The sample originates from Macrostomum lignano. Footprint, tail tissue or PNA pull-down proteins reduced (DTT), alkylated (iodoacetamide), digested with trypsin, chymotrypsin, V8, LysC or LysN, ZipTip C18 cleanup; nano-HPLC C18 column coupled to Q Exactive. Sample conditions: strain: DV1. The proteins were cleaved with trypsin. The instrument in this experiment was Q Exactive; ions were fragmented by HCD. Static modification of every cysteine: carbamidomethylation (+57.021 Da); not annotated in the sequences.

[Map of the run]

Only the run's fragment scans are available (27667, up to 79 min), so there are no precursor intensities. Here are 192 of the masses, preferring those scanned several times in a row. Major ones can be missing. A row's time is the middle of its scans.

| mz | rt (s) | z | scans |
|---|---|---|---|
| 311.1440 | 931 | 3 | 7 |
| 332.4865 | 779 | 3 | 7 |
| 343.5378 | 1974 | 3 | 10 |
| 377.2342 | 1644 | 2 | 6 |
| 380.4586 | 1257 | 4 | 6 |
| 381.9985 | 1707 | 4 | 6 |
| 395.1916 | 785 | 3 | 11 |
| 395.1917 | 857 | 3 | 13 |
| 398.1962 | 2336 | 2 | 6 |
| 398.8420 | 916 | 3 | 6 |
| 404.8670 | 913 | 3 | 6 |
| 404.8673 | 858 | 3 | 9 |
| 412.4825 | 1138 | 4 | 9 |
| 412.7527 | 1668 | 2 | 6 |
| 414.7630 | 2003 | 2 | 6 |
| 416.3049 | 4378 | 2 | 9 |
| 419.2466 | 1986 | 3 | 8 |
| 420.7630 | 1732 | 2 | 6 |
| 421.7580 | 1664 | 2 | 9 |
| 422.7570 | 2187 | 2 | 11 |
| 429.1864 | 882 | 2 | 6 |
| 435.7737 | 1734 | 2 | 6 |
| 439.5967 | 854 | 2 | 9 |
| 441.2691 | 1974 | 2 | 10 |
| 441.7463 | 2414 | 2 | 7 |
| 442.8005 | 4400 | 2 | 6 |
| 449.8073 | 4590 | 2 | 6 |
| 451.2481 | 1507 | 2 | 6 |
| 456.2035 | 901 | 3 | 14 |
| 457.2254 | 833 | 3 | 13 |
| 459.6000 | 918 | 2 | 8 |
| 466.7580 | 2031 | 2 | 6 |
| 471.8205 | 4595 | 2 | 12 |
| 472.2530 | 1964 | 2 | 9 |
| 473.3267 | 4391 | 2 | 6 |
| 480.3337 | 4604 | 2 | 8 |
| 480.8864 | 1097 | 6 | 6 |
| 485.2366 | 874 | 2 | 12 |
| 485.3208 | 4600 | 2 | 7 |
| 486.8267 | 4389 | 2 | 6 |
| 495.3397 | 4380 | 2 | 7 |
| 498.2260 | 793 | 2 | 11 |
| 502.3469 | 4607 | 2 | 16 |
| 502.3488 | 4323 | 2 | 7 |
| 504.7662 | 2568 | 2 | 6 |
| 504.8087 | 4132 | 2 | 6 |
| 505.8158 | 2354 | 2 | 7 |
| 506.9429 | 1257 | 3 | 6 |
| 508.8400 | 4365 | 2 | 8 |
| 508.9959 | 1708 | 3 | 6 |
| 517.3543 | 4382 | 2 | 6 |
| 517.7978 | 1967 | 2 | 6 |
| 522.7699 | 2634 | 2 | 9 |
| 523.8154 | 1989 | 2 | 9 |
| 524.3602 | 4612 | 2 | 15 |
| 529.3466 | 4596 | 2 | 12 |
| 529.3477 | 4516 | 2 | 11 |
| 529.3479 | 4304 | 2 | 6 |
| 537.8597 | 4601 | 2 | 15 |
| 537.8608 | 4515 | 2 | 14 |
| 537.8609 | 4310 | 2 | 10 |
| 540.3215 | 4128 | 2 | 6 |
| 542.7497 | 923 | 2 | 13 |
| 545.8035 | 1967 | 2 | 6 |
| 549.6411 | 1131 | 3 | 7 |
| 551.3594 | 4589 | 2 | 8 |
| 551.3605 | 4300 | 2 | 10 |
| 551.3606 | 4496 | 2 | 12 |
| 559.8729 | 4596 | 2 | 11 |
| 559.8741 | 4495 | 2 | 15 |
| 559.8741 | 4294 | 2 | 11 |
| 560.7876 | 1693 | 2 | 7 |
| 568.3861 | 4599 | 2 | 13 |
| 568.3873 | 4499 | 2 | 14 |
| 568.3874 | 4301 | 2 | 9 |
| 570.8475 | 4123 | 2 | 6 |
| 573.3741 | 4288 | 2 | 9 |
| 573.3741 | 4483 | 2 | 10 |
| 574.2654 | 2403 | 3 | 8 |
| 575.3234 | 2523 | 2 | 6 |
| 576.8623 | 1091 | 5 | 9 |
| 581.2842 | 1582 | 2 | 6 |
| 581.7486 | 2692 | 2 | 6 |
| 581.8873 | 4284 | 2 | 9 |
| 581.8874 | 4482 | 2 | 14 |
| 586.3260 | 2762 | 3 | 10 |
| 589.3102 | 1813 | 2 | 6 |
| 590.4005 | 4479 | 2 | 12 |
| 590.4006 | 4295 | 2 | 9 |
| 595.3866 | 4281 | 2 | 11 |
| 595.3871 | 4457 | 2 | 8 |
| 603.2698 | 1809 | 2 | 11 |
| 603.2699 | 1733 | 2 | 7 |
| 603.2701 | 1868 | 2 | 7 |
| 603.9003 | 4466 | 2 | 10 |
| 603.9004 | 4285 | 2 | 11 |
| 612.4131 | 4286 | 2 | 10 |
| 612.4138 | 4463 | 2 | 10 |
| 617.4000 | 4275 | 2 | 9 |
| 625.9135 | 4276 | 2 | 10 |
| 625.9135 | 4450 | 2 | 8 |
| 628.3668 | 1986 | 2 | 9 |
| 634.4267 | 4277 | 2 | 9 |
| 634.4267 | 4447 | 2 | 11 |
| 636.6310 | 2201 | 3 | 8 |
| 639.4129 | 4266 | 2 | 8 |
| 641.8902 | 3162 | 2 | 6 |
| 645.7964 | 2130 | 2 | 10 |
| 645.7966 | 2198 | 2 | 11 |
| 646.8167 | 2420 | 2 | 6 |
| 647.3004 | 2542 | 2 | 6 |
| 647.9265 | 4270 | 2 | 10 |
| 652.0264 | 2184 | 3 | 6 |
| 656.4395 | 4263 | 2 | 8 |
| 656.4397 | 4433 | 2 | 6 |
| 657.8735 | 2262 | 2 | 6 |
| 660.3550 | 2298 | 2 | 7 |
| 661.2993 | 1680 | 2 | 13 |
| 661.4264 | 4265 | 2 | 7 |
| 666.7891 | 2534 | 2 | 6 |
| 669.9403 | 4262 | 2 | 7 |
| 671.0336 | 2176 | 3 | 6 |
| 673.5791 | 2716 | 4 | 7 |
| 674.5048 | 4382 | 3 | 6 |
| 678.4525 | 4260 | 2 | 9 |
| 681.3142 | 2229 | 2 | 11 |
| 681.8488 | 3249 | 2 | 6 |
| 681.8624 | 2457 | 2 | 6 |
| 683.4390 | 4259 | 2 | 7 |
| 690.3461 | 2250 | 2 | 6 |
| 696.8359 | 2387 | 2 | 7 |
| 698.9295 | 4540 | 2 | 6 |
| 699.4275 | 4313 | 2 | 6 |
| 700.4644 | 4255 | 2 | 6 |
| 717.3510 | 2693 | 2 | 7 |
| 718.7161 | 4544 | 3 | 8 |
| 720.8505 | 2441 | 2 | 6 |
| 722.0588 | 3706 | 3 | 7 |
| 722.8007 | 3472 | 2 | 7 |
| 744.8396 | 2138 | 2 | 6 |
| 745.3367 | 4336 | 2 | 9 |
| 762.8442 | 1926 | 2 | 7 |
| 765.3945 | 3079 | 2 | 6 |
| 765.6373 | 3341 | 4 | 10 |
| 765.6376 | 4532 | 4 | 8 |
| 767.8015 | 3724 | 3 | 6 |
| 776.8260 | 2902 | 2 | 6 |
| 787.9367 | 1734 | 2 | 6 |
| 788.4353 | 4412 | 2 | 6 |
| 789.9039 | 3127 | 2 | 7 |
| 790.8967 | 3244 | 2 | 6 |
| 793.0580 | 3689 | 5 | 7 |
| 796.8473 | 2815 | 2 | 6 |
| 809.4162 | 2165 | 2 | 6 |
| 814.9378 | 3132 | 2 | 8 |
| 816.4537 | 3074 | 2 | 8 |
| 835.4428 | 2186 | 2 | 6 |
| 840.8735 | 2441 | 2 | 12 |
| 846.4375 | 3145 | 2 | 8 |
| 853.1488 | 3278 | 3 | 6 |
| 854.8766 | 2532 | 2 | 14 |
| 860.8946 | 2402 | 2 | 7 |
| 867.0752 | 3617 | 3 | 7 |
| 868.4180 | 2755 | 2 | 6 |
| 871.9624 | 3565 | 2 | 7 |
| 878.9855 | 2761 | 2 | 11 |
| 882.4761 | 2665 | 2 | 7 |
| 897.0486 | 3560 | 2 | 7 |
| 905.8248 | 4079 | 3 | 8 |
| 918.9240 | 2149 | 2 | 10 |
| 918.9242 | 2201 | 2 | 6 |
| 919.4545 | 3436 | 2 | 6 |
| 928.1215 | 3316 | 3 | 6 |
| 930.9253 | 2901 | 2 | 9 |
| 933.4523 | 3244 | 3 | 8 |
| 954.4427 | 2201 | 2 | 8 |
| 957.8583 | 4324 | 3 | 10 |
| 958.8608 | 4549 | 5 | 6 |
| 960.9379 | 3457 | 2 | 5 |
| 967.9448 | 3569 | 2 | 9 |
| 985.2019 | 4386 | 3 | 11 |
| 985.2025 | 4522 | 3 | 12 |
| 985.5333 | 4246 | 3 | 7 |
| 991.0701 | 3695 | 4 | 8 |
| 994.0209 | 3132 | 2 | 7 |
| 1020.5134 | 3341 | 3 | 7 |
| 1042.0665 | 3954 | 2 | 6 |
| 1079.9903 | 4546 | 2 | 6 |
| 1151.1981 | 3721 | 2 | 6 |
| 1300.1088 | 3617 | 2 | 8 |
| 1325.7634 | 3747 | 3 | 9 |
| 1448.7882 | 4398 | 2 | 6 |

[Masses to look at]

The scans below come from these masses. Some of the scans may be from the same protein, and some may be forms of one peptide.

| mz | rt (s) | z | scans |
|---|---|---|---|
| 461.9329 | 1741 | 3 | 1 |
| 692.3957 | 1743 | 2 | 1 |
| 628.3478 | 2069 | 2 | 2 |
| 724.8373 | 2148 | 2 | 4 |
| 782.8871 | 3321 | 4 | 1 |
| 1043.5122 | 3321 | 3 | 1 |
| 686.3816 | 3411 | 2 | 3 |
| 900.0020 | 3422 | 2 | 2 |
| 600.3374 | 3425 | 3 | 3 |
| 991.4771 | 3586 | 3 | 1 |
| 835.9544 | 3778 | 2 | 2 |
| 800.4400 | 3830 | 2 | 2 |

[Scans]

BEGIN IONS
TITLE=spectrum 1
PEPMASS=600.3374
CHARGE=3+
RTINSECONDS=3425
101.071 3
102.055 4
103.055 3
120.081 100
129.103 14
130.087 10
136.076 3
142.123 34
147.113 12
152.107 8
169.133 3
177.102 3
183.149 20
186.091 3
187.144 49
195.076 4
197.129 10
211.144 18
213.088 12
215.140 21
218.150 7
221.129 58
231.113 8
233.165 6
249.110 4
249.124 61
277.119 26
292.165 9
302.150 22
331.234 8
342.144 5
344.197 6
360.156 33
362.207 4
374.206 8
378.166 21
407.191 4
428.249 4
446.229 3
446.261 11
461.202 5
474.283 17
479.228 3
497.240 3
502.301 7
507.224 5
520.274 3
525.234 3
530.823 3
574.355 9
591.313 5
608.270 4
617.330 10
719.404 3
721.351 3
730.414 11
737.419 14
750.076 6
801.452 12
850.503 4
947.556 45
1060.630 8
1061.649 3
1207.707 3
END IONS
Fragment annotation: 147.113 = y1 +K | 218.150 = y2 +A | 331.234 = y3 +L | 446.261 = y4 +D | 574.355 = y5 +K | 737.419 = y6 +Y | 850.503 = y7 +I | 947.556 = y8 +P | 474.283 = y8++ | 530.823 = y9++ +L | 1207.707 = y10 +F | 719.404 = y12++ +ET | 215.140 = b2 +IT | 362.207 = b3 +F | 129.103 = y1-H2O | 130.087 = y1-NH3 | 428.249 = y4-H2O | 197.129 = b2-H2O | 344.197 = b3-H2O | 721.351 = b6-H2O | 187.144 = a2 | 183.149 = internal LP-CO | 211.144 = internal LP | 221.129 = internal TF-CO | 231.113 = internal TF-H2O | 249.124 = internal TF | 277.119 = internal FE | 292.165 = internal YK | 360.156 = internal TFE-H2O | 374.206 = internal PIY | 378.166 = internal TFE | 407.191 = internal YKD | 502.301 = internal PIYK | 520.274 = internal IYKD | 525.234 = internal FETF | 617.330 = internal PIYKD | 730.414 = internal PIYKDL | 102.055 = immonium E | 120.081 = immonium F | 136.076 = immonium Y
Match: ITFETFLPIYKDLAK
Certainty: very high
Source protein: EF-hand domain-containing protein (BOX15_Mlig006818g2, A0A267DJQ2)

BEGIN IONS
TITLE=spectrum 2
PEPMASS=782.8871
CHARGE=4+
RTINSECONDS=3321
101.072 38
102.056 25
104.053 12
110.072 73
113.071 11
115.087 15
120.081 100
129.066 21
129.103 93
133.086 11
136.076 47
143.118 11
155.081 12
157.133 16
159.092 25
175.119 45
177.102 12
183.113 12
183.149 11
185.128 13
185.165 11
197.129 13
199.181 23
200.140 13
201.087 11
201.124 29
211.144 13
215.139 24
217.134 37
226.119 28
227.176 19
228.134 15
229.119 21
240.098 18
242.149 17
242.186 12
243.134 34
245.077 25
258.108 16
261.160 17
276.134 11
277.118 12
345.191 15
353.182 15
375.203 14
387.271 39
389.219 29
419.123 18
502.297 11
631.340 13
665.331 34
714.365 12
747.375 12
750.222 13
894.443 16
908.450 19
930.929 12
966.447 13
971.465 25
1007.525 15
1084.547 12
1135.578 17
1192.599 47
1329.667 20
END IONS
Fragment annotation: 175.119 = y1 +R | 387.271 = y3 +LV | 502.297 = y4 +D | 631.340 = y5 +E | 908.450 = y7 +NY | 1135.578 = y9 +NI | 1192.599 = y10 +G | 1329.667 = y11 +H | 665.331 = y11++ | 930.929 = y16++ | 966.447 = y17++ +A | 242.186 = b2 +LK | 714.365 = b6 | 971.465 = b8 +EQ | 1084.547 = b9 +L | 242.149 = internal LAG | 419.123 = internal GMDD | 101.072 = immonium Q | 102.056 = immonium E | 104.053 = immonium M | 110.072 = immonium H | 136.076 = immonium Y
Match: LKDEEVEQLLAGMDDIHGNINYEDLVR
Certainty: very high
Source protein: EF-hand domain-containing protein (BOX15_Mlig006818g2, A0A267DJQ2)

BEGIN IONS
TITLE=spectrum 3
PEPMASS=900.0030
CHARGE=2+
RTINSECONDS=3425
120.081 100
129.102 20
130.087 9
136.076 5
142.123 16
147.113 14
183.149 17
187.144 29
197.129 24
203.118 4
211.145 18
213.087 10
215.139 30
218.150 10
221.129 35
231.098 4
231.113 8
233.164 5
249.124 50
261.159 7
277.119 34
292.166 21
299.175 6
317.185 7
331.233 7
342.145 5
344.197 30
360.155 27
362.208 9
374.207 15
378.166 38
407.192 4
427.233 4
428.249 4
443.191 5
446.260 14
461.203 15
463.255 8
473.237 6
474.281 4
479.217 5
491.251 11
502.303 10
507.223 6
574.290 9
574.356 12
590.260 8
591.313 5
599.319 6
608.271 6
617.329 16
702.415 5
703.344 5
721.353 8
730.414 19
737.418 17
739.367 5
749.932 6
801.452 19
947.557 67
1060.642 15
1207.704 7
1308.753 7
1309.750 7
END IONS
Same neutral mass as scan 1, in a different charge state and at about the same time. The peaks in common include scan 1's y2, y3, y4, y5, y6, y8, y8++ and y10.
Fragment annotation: 147.113 = y1 +K | 218.150 = y2 +A | 331.233 = y3 +L | 446.260 = y4 +D | 574.356 = y5 +K | 737.418 = y6 +Y | 947.557 = y8 +PI | 474.281 = y8++ | 1060.642 = y9 +L | 1207.704 = y10 +F | 1308.753 = y11 +T | 215.139 = b2 +IT | 362.208 = b3 +F | 491.251 = b4 +E | 739.367 = b6 +TF | 129.102 = y1-H2O | 130.087 = y1-NH3 | 428.249 = y4-H2O | 197.129 = b2-H2O | 344.197 = b3-H2O | 473.237 = b4-H2O | 574.290 = b5-H2O | 721.353 = b6-H2O | 187.144 = a2 | 463.255 = a4 | 183.149 = internal LP-CO | 211.145 = internal LP | 213.087 = internal ET-H2O | 221.129 = internal TF-CO | 231.098 = internal ET | 231.113 = internal TF-H2O | 233.164 = internal FL-CO | 249.124 = internal TF | 261.159 = internal FL | 277.119 = internal FE | 292.166 = internal YK | 360.155 = internal TFE-H2O | 374.207 = internal PIY | 378.166 = internal TFE | 407.192 = internal YKD | 479.217 = internal TFET | 502.303 = internal PIYK | 617.329 = internal PIYKD | 730.414 = internal PIYKDL | 120.081 = immonium F | 136.076 = immonium Y | 1309.750 = y11 isotope
Match: ITFETFLPIYKDLAK
Certainty: very high
Source protein: EF-hand domain-containing protein (BOX15_Mlig006818g2, A0A267DJQ2)

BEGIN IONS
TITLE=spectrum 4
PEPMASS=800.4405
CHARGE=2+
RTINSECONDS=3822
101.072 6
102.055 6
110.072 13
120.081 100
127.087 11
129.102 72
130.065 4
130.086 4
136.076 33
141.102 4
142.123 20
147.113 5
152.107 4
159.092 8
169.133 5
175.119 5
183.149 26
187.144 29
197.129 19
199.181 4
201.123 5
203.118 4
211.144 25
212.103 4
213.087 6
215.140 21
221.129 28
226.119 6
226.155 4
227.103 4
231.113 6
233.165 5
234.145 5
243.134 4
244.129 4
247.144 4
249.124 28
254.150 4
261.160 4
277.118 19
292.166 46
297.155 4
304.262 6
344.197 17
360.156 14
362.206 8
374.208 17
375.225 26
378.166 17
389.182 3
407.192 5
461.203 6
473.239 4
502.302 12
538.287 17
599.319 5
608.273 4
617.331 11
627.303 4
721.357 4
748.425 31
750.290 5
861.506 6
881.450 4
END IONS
Against scan 1, this peptide measures about 199.12 Da lighter. Recurring here: scan 1's b2 and b3. Shifted by that mass: that scan's y5 to 375.225 (y3 here), y6 to 538.287 (y4 here), y8 to 748.425 (y6 here).
Fragment annotation: 375.225 = y3 +KDL | 538.287 = y4 +Y | 748.425 = y6 +PI | 861.506 = y7 +L | 215.140 = b2 +IT | 362.206 = b3 +F | 197.129 = b2-H2O | 344.197 = b3-H2O | 473.239 = b4-H2O | 721.357 = b6-H2O | 187.144 = a2 | 360.156 = internal TFE-H2O | 374.208 = internal PIY | 378.166 = internal TFE | 407.192 = internal YKD | 502.302 = internal PIYK | 617.331 = internal PIYKD | 102.055 = immonium E | 120.081 = immonium F | 136.076 = immonium Y
Match: ITFETFLPIYKDL
Certainty: very high
Source protein: EF-hand domain-containing protein (BOX15_Mlig006818g2, A0A267DJQ2)

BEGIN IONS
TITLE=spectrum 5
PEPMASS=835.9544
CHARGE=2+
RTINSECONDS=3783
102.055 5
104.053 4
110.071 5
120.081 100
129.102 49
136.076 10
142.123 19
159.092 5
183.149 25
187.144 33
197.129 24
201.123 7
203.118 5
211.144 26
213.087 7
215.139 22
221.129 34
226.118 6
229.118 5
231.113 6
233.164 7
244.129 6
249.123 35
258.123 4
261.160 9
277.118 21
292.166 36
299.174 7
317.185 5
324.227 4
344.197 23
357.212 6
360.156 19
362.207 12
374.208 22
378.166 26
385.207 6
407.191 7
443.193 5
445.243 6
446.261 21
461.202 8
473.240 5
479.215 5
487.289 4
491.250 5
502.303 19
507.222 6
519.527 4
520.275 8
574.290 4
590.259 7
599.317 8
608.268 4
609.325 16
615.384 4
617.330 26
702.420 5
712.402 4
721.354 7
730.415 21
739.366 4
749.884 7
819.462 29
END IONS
Compared with scan 4, the neutral mass is about 71.03 Da heavier. Shared peaks include that scan's b2 and b3. Shifted by that mass: scan 4's y3 to 446.261 (y4 here), y4 to 609.325 (y5 here), y6 to 819.462 (y7 here).
Fragment annotation: 446.261 = y4 | 609.325 = y5 +Y | 819.462 = y7 +PI | 215.139 = b2 +IT | 362.207 = b3 +F | 491.250 = b4 +E | 739.366 = b6 +TF | 197.129 = b2-H2O | 344.197 = b3-H2O | 473.240 = b4-H2O | 574.290 = b5-H2O | 721.354 = b6-H2O | 187.144 = a2 | 324.227 = internal LPI | 357.212 = internal KDL | 360.156 = internal TFE-H2O | 374.208 = internal PIY | 378.166 = internal TFE | 407.191 = internal YKD | 479.215 = internal TFET | 487.289 = internal LPIY | 502.303 = internal PIYK | 520.275 = internal IYKD | 617.330 = internal PIYKD | 730.415 = internal PIYKDL | 102.055 = immonium E | 120.081 = immonium F | 136.076 = immonium Y
Match: ITFETFLPIYKDLA
Certainty: very high
Source protein: EF-hand domain-containing protein (BOX15_Mlig006818g2, A0A267DJQ2)

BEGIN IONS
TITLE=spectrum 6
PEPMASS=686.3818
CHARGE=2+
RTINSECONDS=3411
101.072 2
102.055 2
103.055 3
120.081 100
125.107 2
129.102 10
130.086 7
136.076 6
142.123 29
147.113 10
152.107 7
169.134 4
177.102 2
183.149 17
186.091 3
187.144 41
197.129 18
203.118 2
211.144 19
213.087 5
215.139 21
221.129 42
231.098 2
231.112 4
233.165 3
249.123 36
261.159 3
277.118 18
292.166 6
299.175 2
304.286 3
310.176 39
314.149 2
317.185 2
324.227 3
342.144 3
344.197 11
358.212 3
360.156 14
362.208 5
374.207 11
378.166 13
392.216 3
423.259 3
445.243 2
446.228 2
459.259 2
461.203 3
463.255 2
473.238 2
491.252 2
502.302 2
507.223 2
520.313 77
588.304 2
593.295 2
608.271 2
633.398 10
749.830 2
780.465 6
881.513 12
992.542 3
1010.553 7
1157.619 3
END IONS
Compared with scan 4, this peptide measures about 228.12 Da lighter. The peaks in common include scan 4's b2 and b3. Moved by the same mass: scan 4's y3 to 147.113 (y1 here), y4 to 310.176 (y2 here), y6 to 520.313 (y4 here), y7 to 633.398 (y5 here).
Fragment annotation: 147.113 = y1 +K | 310.176 = y2 +Y | 423.259 = y3 +I | 520.313 = y4 +P | 633.398 = y5 +L | 780.465 = y6 +F | 881.513 = y7 +T | 1010.553 = y8 +E | 1157.619 = y9 +F | 215.139 = b2 +IT | 362.208 = b3 +F | 491.252 = b4 +E | 129.102 = y1-H2O | 130.086 = y1-NH3 | 292.166 = y2-H2O | 502.302 = y4-H2O | 992.542 = y8-H2O | 197.129 = b2-H2O | 344.197 = b3-H2O | 473.238 = b4-H2O | 187.144 = a2 | 463.255 = a4 | 183.149 = internal LP-CO | 211.144 = internal LP | 213.087 = internal ET-H2O | 221.129 = internal TF-CO | 231.098 = internal ET | 231.112 = internal TF-H2O | 233.165 = internal FL-CO | 249.123 = internal TF | 261.159 = internal FL | 277.118 = internal FE | 324.227 = internal LPI | 358.212 = internal FLP | 360.156 = internal TFE-H2O | 374.207 = internal PIY | 378.166 = internal TFE | 459.259 = internal TFLP | 102.055 = immonium E | 120.081 = immonium F | 136.076 = immonium Y
Match: ITFETFLPIYK
Certainty: very high
Source protein: EF-hand domain-containing protein (BOX15_Mlig006818g2, A0A267DJQ2)

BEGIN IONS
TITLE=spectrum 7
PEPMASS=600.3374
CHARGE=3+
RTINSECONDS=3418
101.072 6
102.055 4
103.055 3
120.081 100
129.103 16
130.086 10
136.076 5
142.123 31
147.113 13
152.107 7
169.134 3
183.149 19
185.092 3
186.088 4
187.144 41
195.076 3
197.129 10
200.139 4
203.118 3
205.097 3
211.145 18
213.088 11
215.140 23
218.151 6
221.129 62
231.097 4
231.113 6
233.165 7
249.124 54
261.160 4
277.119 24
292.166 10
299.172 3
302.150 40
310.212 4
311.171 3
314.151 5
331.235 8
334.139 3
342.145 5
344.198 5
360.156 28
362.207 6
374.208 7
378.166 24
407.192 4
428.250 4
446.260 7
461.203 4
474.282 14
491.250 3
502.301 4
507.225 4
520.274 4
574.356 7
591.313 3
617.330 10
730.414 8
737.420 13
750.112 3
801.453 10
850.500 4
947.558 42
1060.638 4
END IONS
Same precursor as scan 1 and at about the same time. Shared peaks include scan 1's y2, y3, y4, y5, y6, y7, y8 and y8++.
Fragment annotation: 147.113 = y1 +K | 218.151 = y2 +A | 331.235 = y3 +L | 446.260 = y4 +D | 574.356 = y5 +K | 737.420 = y6 +Y | 850.500 = y7 +I | 947.558 = y8 +P | 474.282 = y8++ | 1060.638 = y9 +L | 215.140 = b2 +IT | 362.207 = b3 +F | 491.250 = b4 +E | 129.103 = y1-H2O | 130.086 = y1-NH3 | 200.139 = y2-H2O | 428.250 = y4-H2O | 197.129 = b2-H2O | 344.198 = b3-H2O | 187.144 = a2 | 183.149 = internal LP-CO | 211.145 = internal LP | 213.088 = internal ET-H2O | 221.129 = internal TF-CO | 231.097 = internal ET | 231.113 = internal TF-H2O | 233.165 = internal FL-CO | 249.124 = internal TF | 261.160 = internal FL | 277.119 = internal FE | 292.166 = internal YK | 360.156 = internal TFE-H2O | 374.208 = internal PIY | 378.166 = internal TFE | 407.192 = internal YKD | 502.301 = internal PIYK | 520.274 = internal IYKD | 617.330 = internal PIYKD | 730.414 = internal PIYKDL | 102.055 = immonium E | 120.081 = immonium F | 136.076 = immonium Y
Match: ITFETFLPIYKDLAK
Certainty: very high
Source protein: EF-hand domain-containing protein (BOX15_Mlig006818g2, A0A267DJQ2)

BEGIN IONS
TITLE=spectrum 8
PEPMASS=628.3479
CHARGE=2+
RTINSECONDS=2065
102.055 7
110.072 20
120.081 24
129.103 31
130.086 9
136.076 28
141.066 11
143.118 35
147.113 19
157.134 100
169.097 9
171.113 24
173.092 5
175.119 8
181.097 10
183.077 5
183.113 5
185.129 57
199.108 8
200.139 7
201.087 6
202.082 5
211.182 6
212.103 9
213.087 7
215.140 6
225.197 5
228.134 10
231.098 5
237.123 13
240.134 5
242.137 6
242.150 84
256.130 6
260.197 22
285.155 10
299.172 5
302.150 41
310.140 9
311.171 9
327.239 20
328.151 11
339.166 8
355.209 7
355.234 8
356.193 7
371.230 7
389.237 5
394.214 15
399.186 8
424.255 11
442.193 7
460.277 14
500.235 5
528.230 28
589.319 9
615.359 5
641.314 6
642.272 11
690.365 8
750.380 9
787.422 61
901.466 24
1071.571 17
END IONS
Fragment annotation: 147.113 = y1 +K | 260.197 = y2 +I | 389.237 = y3 +E | 460.277 = y4 +A | 589.319 = y5 +E | 690.365 = y6 +T | 787.422 = y7 +P | 394.214 = y7++ | 901.466 = y8 +N | 1071.571 = y10 +GL | 185.129 = b2 +AL | 242.150 = b3 +G | 355.234 = b4 +L | 129.103 = y1-H2O | 130.086 = y1-NH3 | 371.230 = y3-H2O | 157.134 = a2 | 327.239 = a4 | 143.118 = internal LG-CO | 171.113 = internal LG | 173.092 = internal EA-CO | 181.097 = internal PT-H2O | 183.077 = internal EA-H2O | 199.108 = internal PT | 200.139 = internal LN-CO | 201.087 = internal EA | 212.103 = internal NP | 213.087 = internal TE-H2O | 228.134 = internal LN | 231.098 = internal TE | 285.155 = internal GLN | 310.140 = internal PTE-H2O | 328.151 = internal PTE | 399.186 = internal PTEA | 442.193 = internal NPTE | 528.230 = internal PTEAE | 641.314 = internal PTEAEI | 102.055 = immonium E
Match: ALGLNPTEAEIK
Certainty: very high
Source protein: EF-hand domain-containing protein (BOX15_Mlig006818g2, A0A267DJQ2)

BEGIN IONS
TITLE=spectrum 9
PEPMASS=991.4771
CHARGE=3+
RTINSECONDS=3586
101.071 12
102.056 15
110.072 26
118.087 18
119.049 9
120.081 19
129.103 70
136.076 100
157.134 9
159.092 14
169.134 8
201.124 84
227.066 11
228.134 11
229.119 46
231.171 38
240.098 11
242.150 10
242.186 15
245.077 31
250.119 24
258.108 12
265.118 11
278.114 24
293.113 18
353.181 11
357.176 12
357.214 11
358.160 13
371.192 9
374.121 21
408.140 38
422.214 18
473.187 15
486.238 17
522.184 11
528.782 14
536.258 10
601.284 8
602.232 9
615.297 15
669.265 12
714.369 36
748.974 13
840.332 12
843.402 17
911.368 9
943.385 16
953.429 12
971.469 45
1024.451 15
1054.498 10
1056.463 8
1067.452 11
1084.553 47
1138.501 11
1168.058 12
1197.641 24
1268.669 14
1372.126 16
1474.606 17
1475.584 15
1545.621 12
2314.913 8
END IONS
Compared with scan 2, this peptide measures about 156.11 Da lighter. Recurring here: that scan's b2, b6, b8 and b9.
Fragment annotation: 118.087 = y1 +V | 231.171 = y2 +L | 242.186 = b2 +LK | 357.214 = b3 +D | 615.297 = b5 +EE | 714.369 = b6 +V | 843.402 = b7 +E | 422.214 = b7++ | 971.469 = b8 +Q | 486.238 = b8++ | 1084.553 = b9 +L | 1197.641 = b10 +L | 1268.669 = b11 +A | 1054.498 = b19++ | 1168.058 = b21++ +IN | 242.150 = internal LAG | 353.181 = internal EQL-H2O | 357.176 = internal VEQ | 358.160 = internal EEV | 371.192 = internal EQL | 374.121 = internal DEE | 408.140 = internal YED | 473.187 = internal DEEV | 522.184 = internal NYED | 101.071 = immonium Q | 102.056 = immonium E | 110.072 = immonium H | 136.076 = immonium Y
Match: LKDEEVEQLLAGMDDIHGNINYEDLV
Certainty: very high
Source protein: EF-hand domain-containing protein (BOX15_Mlig006818g2, A0A267DJQ2)

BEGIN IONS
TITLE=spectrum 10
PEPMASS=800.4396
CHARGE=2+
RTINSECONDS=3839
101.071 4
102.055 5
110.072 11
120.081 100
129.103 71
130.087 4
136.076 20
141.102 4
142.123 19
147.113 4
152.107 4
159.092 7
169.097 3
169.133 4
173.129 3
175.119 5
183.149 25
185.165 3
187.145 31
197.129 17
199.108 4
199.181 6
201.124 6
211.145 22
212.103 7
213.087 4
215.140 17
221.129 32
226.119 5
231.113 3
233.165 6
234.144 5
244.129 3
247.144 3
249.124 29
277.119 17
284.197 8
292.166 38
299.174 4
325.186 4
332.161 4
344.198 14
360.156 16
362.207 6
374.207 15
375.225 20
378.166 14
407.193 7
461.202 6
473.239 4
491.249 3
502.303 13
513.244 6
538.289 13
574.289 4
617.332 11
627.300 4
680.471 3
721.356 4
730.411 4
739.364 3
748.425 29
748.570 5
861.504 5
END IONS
Same precursor as scan 4 and at about the same time. Recurring here: that scan's b2, b3, y3, y4, y6 and y7.
Fragment annotation: 375.225 = y3 +KDL | 538.289 = y4 +Y | 748.425 = y6 +PI | 861.504 = y7 +L | 215.140 = b2 +IT | 362.207 = b3 +F | 491.249 = b4 +E | 739.364 = b6 +TF | 730.411 = y6-H2O | 197.129 = b2-H2O | 344.198 = b3-H2O | 473.239 = b4-H2O | 574.289 = b5-H2O | 721.356 = b6-H2O | 187.145 = a2 | 360.156 = internal TFE-H2O | 374.207 = internal PIY | 378.166 = internal TFE | 407.193 = internal YKD | 502.303 = internal PIYK | 617.332 = internal PIYKD | 102.055 = immonium E | 120.081 = immonium F | 136.076 = immonium Y
Match: ITFETFLPIYKDL
Certainty: very high
Source protein: EF-hand domain-containing protein (BOX15_Mlig006818g2, A0A267DJQ2)

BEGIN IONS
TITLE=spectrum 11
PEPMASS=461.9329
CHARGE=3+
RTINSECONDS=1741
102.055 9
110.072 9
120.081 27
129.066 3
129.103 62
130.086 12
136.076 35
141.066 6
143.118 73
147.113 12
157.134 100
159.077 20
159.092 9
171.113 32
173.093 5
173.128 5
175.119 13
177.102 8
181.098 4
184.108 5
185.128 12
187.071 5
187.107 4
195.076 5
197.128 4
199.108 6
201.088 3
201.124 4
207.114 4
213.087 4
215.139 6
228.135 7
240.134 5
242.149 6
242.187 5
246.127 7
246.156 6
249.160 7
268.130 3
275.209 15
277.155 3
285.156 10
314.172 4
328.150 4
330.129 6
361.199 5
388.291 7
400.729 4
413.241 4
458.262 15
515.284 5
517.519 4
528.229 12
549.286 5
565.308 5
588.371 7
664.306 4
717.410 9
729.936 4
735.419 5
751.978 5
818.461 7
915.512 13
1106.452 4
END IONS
Against scan 8, this peptide measures about 128.10 Da heavier. Shared peaks include that scan's b2, b3 and y1. Moved by the same mass: that scan's y2 to 388.291 (y3 here), y4 to 588.371 (y5 here), y5 to 717.410 (y6 here), y6 to 818.461 (y7 here), y7 to 915.512 (y8 here).
Fragment annotation: 147.113 = y1 +K | 275.209 = y2 +K | 388.291 = y3 +I | 588.371 = y5 +AE | 717.410 = y6 +E | 818.461 = y7 +T | 915.512 = y8 +P | 458.262 = y8++ | 515.284 = y9++ +N | 185.128 = b2 +AL | 242.149 = b3 +G | 129.103 = y1-H2O | 130.086 = y1-NH3 | 400.729 = y7-H2O++ | 157.134 = a2 | 285.156 = internal GLN | 314.172 = internal AEI | 328.150 = internal PTE | 330.129 = internal EAE | 528.229 = internal PTEAE | 102.055 = immonium E
Match: ALGLNPTEAEIKK
Certainty: very high
Source protein: EF-hand domain-containing protein (BOX15_Mlig006818g2, A0A267DJQ2)

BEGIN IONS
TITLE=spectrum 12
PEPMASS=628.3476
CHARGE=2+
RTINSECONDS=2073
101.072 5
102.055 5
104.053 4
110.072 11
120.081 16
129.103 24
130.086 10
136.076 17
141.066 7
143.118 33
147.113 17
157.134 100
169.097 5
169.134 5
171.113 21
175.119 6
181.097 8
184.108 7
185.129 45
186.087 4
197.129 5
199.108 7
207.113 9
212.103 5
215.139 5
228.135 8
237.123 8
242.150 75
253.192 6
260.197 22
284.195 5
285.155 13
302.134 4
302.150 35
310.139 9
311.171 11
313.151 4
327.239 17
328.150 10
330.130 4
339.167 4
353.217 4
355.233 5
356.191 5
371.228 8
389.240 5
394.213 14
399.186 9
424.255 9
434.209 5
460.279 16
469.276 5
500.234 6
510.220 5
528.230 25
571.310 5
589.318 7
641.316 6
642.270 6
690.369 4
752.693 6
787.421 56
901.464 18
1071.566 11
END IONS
Same precursor as scan 8 and at about the same time. The peaks in common include that scan's y3, y4, y5, y6, y7, y7++, y8 and y10.
Fragment annotation: 147.113 = y1 +K | 260.197 = y2 +I | 389.240 = y3 +E | 460.279 = y4 +A | 589.318 = y5 +E | 690.369 = y6 +T | 787.421 = y7 +P | 394.213 = y7++ | 901.464 = y8 +N | 1071.566 = y10 +GL | 185.129 = b2 +AL | 242.150 = b3 +G | 355.233 = b4 +L | 469.276 = b5 +N | 129.103 = y1-H2O | 130.086 = y1-NH3 | 371.228 = y3-H2O | 571.310 = y5-H2O | 157.134 = a2 | 327.239 = a4 | 143.118 = internal LG-CO | 171.113 = internal LG | 181.097 = internal PT-H2O | 184.108 = internal NP-CO | 199.108 = internal PT | 212.103 = internal NP | 228.135 = internal LN | 284.195 = internal LGL | 285.155 = internal GLN | 302.134 = internal TEA | 310.139 = internal PTE-H2O | 313.151 = internal NPT | 328.150 = internal PTE | 330.130 = internal EAE | 399.186 = internal PTEA | 528.230 = internal PTEAE | 641.316 = internal PTEAEI | 102.055 = immonium E
Match: ALGLNPTEAEIK
Certainty: very high
Source protein: EF-hand domain-containing protein (BOX15_Mlig006818g2, A0A267DJQ2)

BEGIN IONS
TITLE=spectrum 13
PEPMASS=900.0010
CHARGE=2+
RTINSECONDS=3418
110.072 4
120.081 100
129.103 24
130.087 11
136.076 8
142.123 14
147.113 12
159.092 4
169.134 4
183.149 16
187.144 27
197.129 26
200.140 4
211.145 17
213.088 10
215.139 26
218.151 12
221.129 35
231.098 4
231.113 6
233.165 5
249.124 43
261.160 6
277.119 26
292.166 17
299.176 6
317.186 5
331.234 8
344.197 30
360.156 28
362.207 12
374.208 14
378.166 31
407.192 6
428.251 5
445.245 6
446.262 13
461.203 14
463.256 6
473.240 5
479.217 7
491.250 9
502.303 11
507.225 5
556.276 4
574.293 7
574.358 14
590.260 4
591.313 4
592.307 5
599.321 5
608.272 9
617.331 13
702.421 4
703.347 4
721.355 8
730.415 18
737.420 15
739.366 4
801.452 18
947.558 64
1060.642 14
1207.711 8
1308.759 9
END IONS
The same neutral mass as scan 1, in a different charge state and at about the same time. The peaks in common include scan 1's y1, y2, y3, y4, y5, y6, y8 and y10.
Fragment annotation: 147.113 = y1 +K | 218.151 = y2 +A | 331.234 = y3 +L | 446.262 = y4 +D | 574.358 = y5 +K | 737.420 = y6 +Y | 947.558 = y8 +PI | 1060.642 = y9 +L | 1207.711 = y10 +F | 1308.759 = y11 +T | 215.139 = b2 +IT | 362.207 = b3 +F | 491.250 = b4 +E | 739.366 = b6 +TF | 129.103 = y1-H2O | 130.087 = y1-NH3 | 200.140 = y2-H2O | 428.251 = y4-H2O | 197.129 = b2-H2O | 344.197 = b3-H2O | 473.240 = b4-H2O | 574.293 = b5-H2O | 721.355 = b6-H2O | 187.144 = a2 | 463.256 = a4 | 183.149 = internal LP-CO | 211.145 = internal LP | 213.088 = internal ET-H2O | 221.129 = internal TF-CO | 231.098 = internal ET | 231.113 = internal TF-H2O | 233.165 = internal FL-CO | 249.124 = internal TF | 261.160 = internal FL | 277.119 = internal FE | 292.166 = internal YK | 360.156 = internal TFE-H2O | 374.208 = internal PIY | 378.166 = internal TFE | 407.192 = internal YKD | 479.217 = internal TFET | 502.303 = internal PIYK | 617.331 = internal PIYKD | 730.415 = internal PIYKDL | 120.081 = immonium F | 136.076 = immonium Y
Match: ITFETFLPIYKDLAK
Certainty: very high
Source protein: EF-hand domain-containing protein (BOX15_Mlig006818g2, A0A267DJQ2)

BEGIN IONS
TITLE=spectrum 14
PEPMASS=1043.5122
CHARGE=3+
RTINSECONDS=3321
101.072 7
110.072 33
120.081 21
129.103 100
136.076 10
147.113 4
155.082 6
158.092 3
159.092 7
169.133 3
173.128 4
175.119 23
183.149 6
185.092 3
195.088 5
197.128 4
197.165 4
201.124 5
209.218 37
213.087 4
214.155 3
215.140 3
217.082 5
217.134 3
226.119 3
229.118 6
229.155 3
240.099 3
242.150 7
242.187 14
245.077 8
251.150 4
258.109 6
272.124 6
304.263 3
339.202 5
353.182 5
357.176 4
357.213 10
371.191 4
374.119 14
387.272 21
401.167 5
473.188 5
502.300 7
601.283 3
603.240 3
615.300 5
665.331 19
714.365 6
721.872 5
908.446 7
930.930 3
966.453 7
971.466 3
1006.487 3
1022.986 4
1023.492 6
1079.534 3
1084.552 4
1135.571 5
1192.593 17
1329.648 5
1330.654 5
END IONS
Same neutral mass as scan 2, at another charge and at about the same time. The peaks in common include scan 2's y4, y7, y9, y10, y11, y11++, y16++ and y17++.
Fragment annotation: 175.119 = y1 +R | 387.272 = y3 +LV | 502.300 = y4 +D | 908.446 = y7 +NYE | 1135.571 = y9 +NI | 1192.593 = y10 +G | 1329.648 = y11 +H | 665.331 = y11++ | 721.872 = y12++ +I | 930.930 = y16++ | 966.453 = y17++ +A | 1022.986 = y18++ +L | 1079.534 = y19++ +L | 242.187 = b2 +LK | 357.213 = b3 +D | 615.300 = b5 +EE | 714.365 = b6 +V | 971.466 = b8 +EQ | 1084.552 = b9 +L | 158.092 = y1-NH3 | 339.202 = b3-H2O | 242.150 = internal LAG | 353.182 = internal EQL-H2O | 357.176 = internal VEQ | 371.191 = internal EQL | 374.119 = internal DEE | 473.188 = internal DEEV | 101.072 = immonium Q | 110.072 = immonium H | 136.076 = immonium Y | 1023.492 = y18++ isotope | 1330.654 = y11 isotope
Match: LKDEEVEQLLAGMDDIHGNINYEDLVR
Certainty: very high
Source protein: EF-hand domain-containing protein (BOX15_Mlig006818g2, A0A267DJQ2)

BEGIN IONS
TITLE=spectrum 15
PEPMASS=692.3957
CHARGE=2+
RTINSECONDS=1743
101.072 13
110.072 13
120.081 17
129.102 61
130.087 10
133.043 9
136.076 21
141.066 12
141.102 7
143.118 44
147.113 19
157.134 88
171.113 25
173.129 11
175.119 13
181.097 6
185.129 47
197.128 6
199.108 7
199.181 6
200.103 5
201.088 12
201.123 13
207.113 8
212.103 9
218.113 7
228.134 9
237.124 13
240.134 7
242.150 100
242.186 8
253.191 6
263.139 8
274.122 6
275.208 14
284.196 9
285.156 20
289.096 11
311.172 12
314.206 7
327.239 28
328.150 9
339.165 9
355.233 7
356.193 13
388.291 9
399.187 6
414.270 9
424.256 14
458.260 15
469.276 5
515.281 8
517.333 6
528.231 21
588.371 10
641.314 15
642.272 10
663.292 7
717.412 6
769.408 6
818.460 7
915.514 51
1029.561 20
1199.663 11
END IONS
The same neutral mass as scan 11, in a different charge state and at about the same time. The peaks in common include that scan's y2, y3, y5, y6, y7, y8, y8++ and y9++.
Fragment annotation: 147.113 = y1 +K | 275.208 = y2 +K | 388.291 = y3 +I | 517.333 = y4 +E | 588.371 = y5 +A | 717.412 = y6 +E | 818.460 = y7 +T | 915.514 = y8 +P | 458.260 = y8++ | 1029.561 = y9 +N | 515.281 = y9++ | 1199.663 = y11 +GL | 185.129 = b2 +AL | 242.150 = b3 +G | 355.233 = b4 +L | 469.276 = b5 +N | 129.102 = y1-H2O | 130.087 = y1-NH3 | 157.134 = a2 | 327.239 = a4 | 143.118 = internal LG-CO | 171.113 = internal LG | 181.097 = internal PT-H2O | 199.108 = internal PT | 201.088 = internal EA | 212.103 = internal NP | 228.134 = internal LN | 242.186 = internal IK | 284.196 = internal LGL | 285.156 = internal GLN | 328.150 = internal PTE | 399.187 = internal PTEA | 528.231 = internal PTEAE | 641.314 = internal PTEAEI
Match: ALGLNPTEAEIKK
Certainty: very high
Source protein: EF-hand domain-containing protein (BOX15_Mlig006818g2, A0A267DJQ2)

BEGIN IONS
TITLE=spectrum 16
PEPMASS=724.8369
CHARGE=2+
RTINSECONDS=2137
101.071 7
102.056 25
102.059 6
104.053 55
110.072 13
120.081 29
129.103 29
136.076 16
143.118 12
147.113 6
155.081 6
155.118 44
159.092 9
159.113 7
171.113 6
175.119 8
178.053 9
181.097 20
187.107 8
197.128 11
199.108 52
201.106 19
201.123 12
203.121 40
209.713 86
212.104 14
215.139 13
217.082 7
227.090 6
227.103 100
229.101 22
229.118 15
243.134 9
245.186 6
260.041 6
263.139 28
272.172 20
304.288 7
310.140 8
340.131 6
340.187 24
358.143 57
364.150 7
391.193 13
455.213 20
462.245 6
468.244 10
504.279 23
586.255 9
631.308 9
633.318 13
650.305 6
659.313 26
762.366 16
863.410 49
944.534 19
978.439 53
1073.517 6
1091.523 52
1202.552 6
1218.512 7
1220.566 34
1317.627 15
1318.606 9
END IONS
Fragment annotation: 391.193 = y3 +RDT | 504.279 = y4 +I | 633.318 = y5 +E | 762.366 = y6 +E | 863.410 = y7 +T | 978.439 = y8 +D | 1091.523 = y9 +L | 1220.566 = y10 +E | 1317.627 = y11 +P | 659.313 = y11++ | 229.101 = b2 +MP | 358.143 = b3 +E | 586.255 = b5 +LD | 102.056 = y1-H2O | 217.082 = y2-H2O | 1073.517 = y9-H2O | 1202.552 = y10-H2O | 650.305 = y11-H2O++ | 340.131 = b3-H2O | 201.106 = a2 | 340.187 = internal PEL | 455.213 = internal PELD | 104.053 = immonium M
Match: MPELDTEEIRDT
Certainty: high
Source protein: EF-hand domain-containing protein (BOX15_Mlig006818g2, A0A267DJQ2)

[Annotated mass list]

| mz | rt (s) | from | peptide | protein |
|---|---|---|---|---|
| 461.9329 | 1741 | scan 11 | ALGLNPTEAEIKK | EF-hand domain-containing protein (A0A267DJQ2) |
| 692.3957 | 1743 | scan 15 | ALGLNPTEAEIKK | EF-hand domain-containing protein (A0A267DJQ2) |
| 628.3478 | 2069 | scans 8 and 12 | ALGLNPTEAEIK | EF-hand domain-containing protein (A0A267DJQ2) |
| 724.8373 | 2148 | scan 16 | MPELDTEEIRDT | EF-hand domain-containing protein (A0A267DJQ2) |
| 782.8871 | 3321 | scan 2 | LKDEEVEQLLAGMDDIHGNINYEDLVR | EF-hand domain-containing protein (A0A267DJQ2) |
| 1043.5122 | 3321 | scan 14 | LKDEEVEQLLAGMDDIHGNINYEDLVR | EF-hand domain-containing protein (A0A267DJQ2) |
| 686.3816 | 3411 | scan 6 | ITFETFLPIYK | EF-hand domain-containing protein (A0A267DJQ2) |
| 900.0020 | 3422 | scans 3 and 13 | ITFETFLPIYKDLAK | EF-hand domain-containing protein (A0A267DJQ2) |
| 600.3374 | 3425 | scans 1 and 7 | ITFETFLPIYKDLAK | EF-hand domain-containing protein (A0A267DJQ2) |
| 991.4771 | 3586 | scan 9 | LKDEEVEQLLAGMDDIHGNINYEDLV | EF-hand domain-containing protein (A0A267DJQ2) |
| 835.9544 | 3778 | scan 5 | ITFETFLPIYKDLA | EF-hand domain-containing protein (A0A267DJQ2) |
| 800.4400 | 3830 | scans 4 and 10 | ITFETFLPIYKDL | EF-hand domain-containing protein (A0A267DJQ2) |

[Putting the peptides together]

- Scans 1, 2, 3, 4, 5, 6, 7, 8, 9, 10, 11, 12, 13, 14, 15 and 16: 9 peptides of EF-hand domain-containing protein (BOX15_Mlig006818g2, A0A267DJQ2). These scans cover residues 16-27, 50-62, 73-87 and 128-154 of its 159 residues.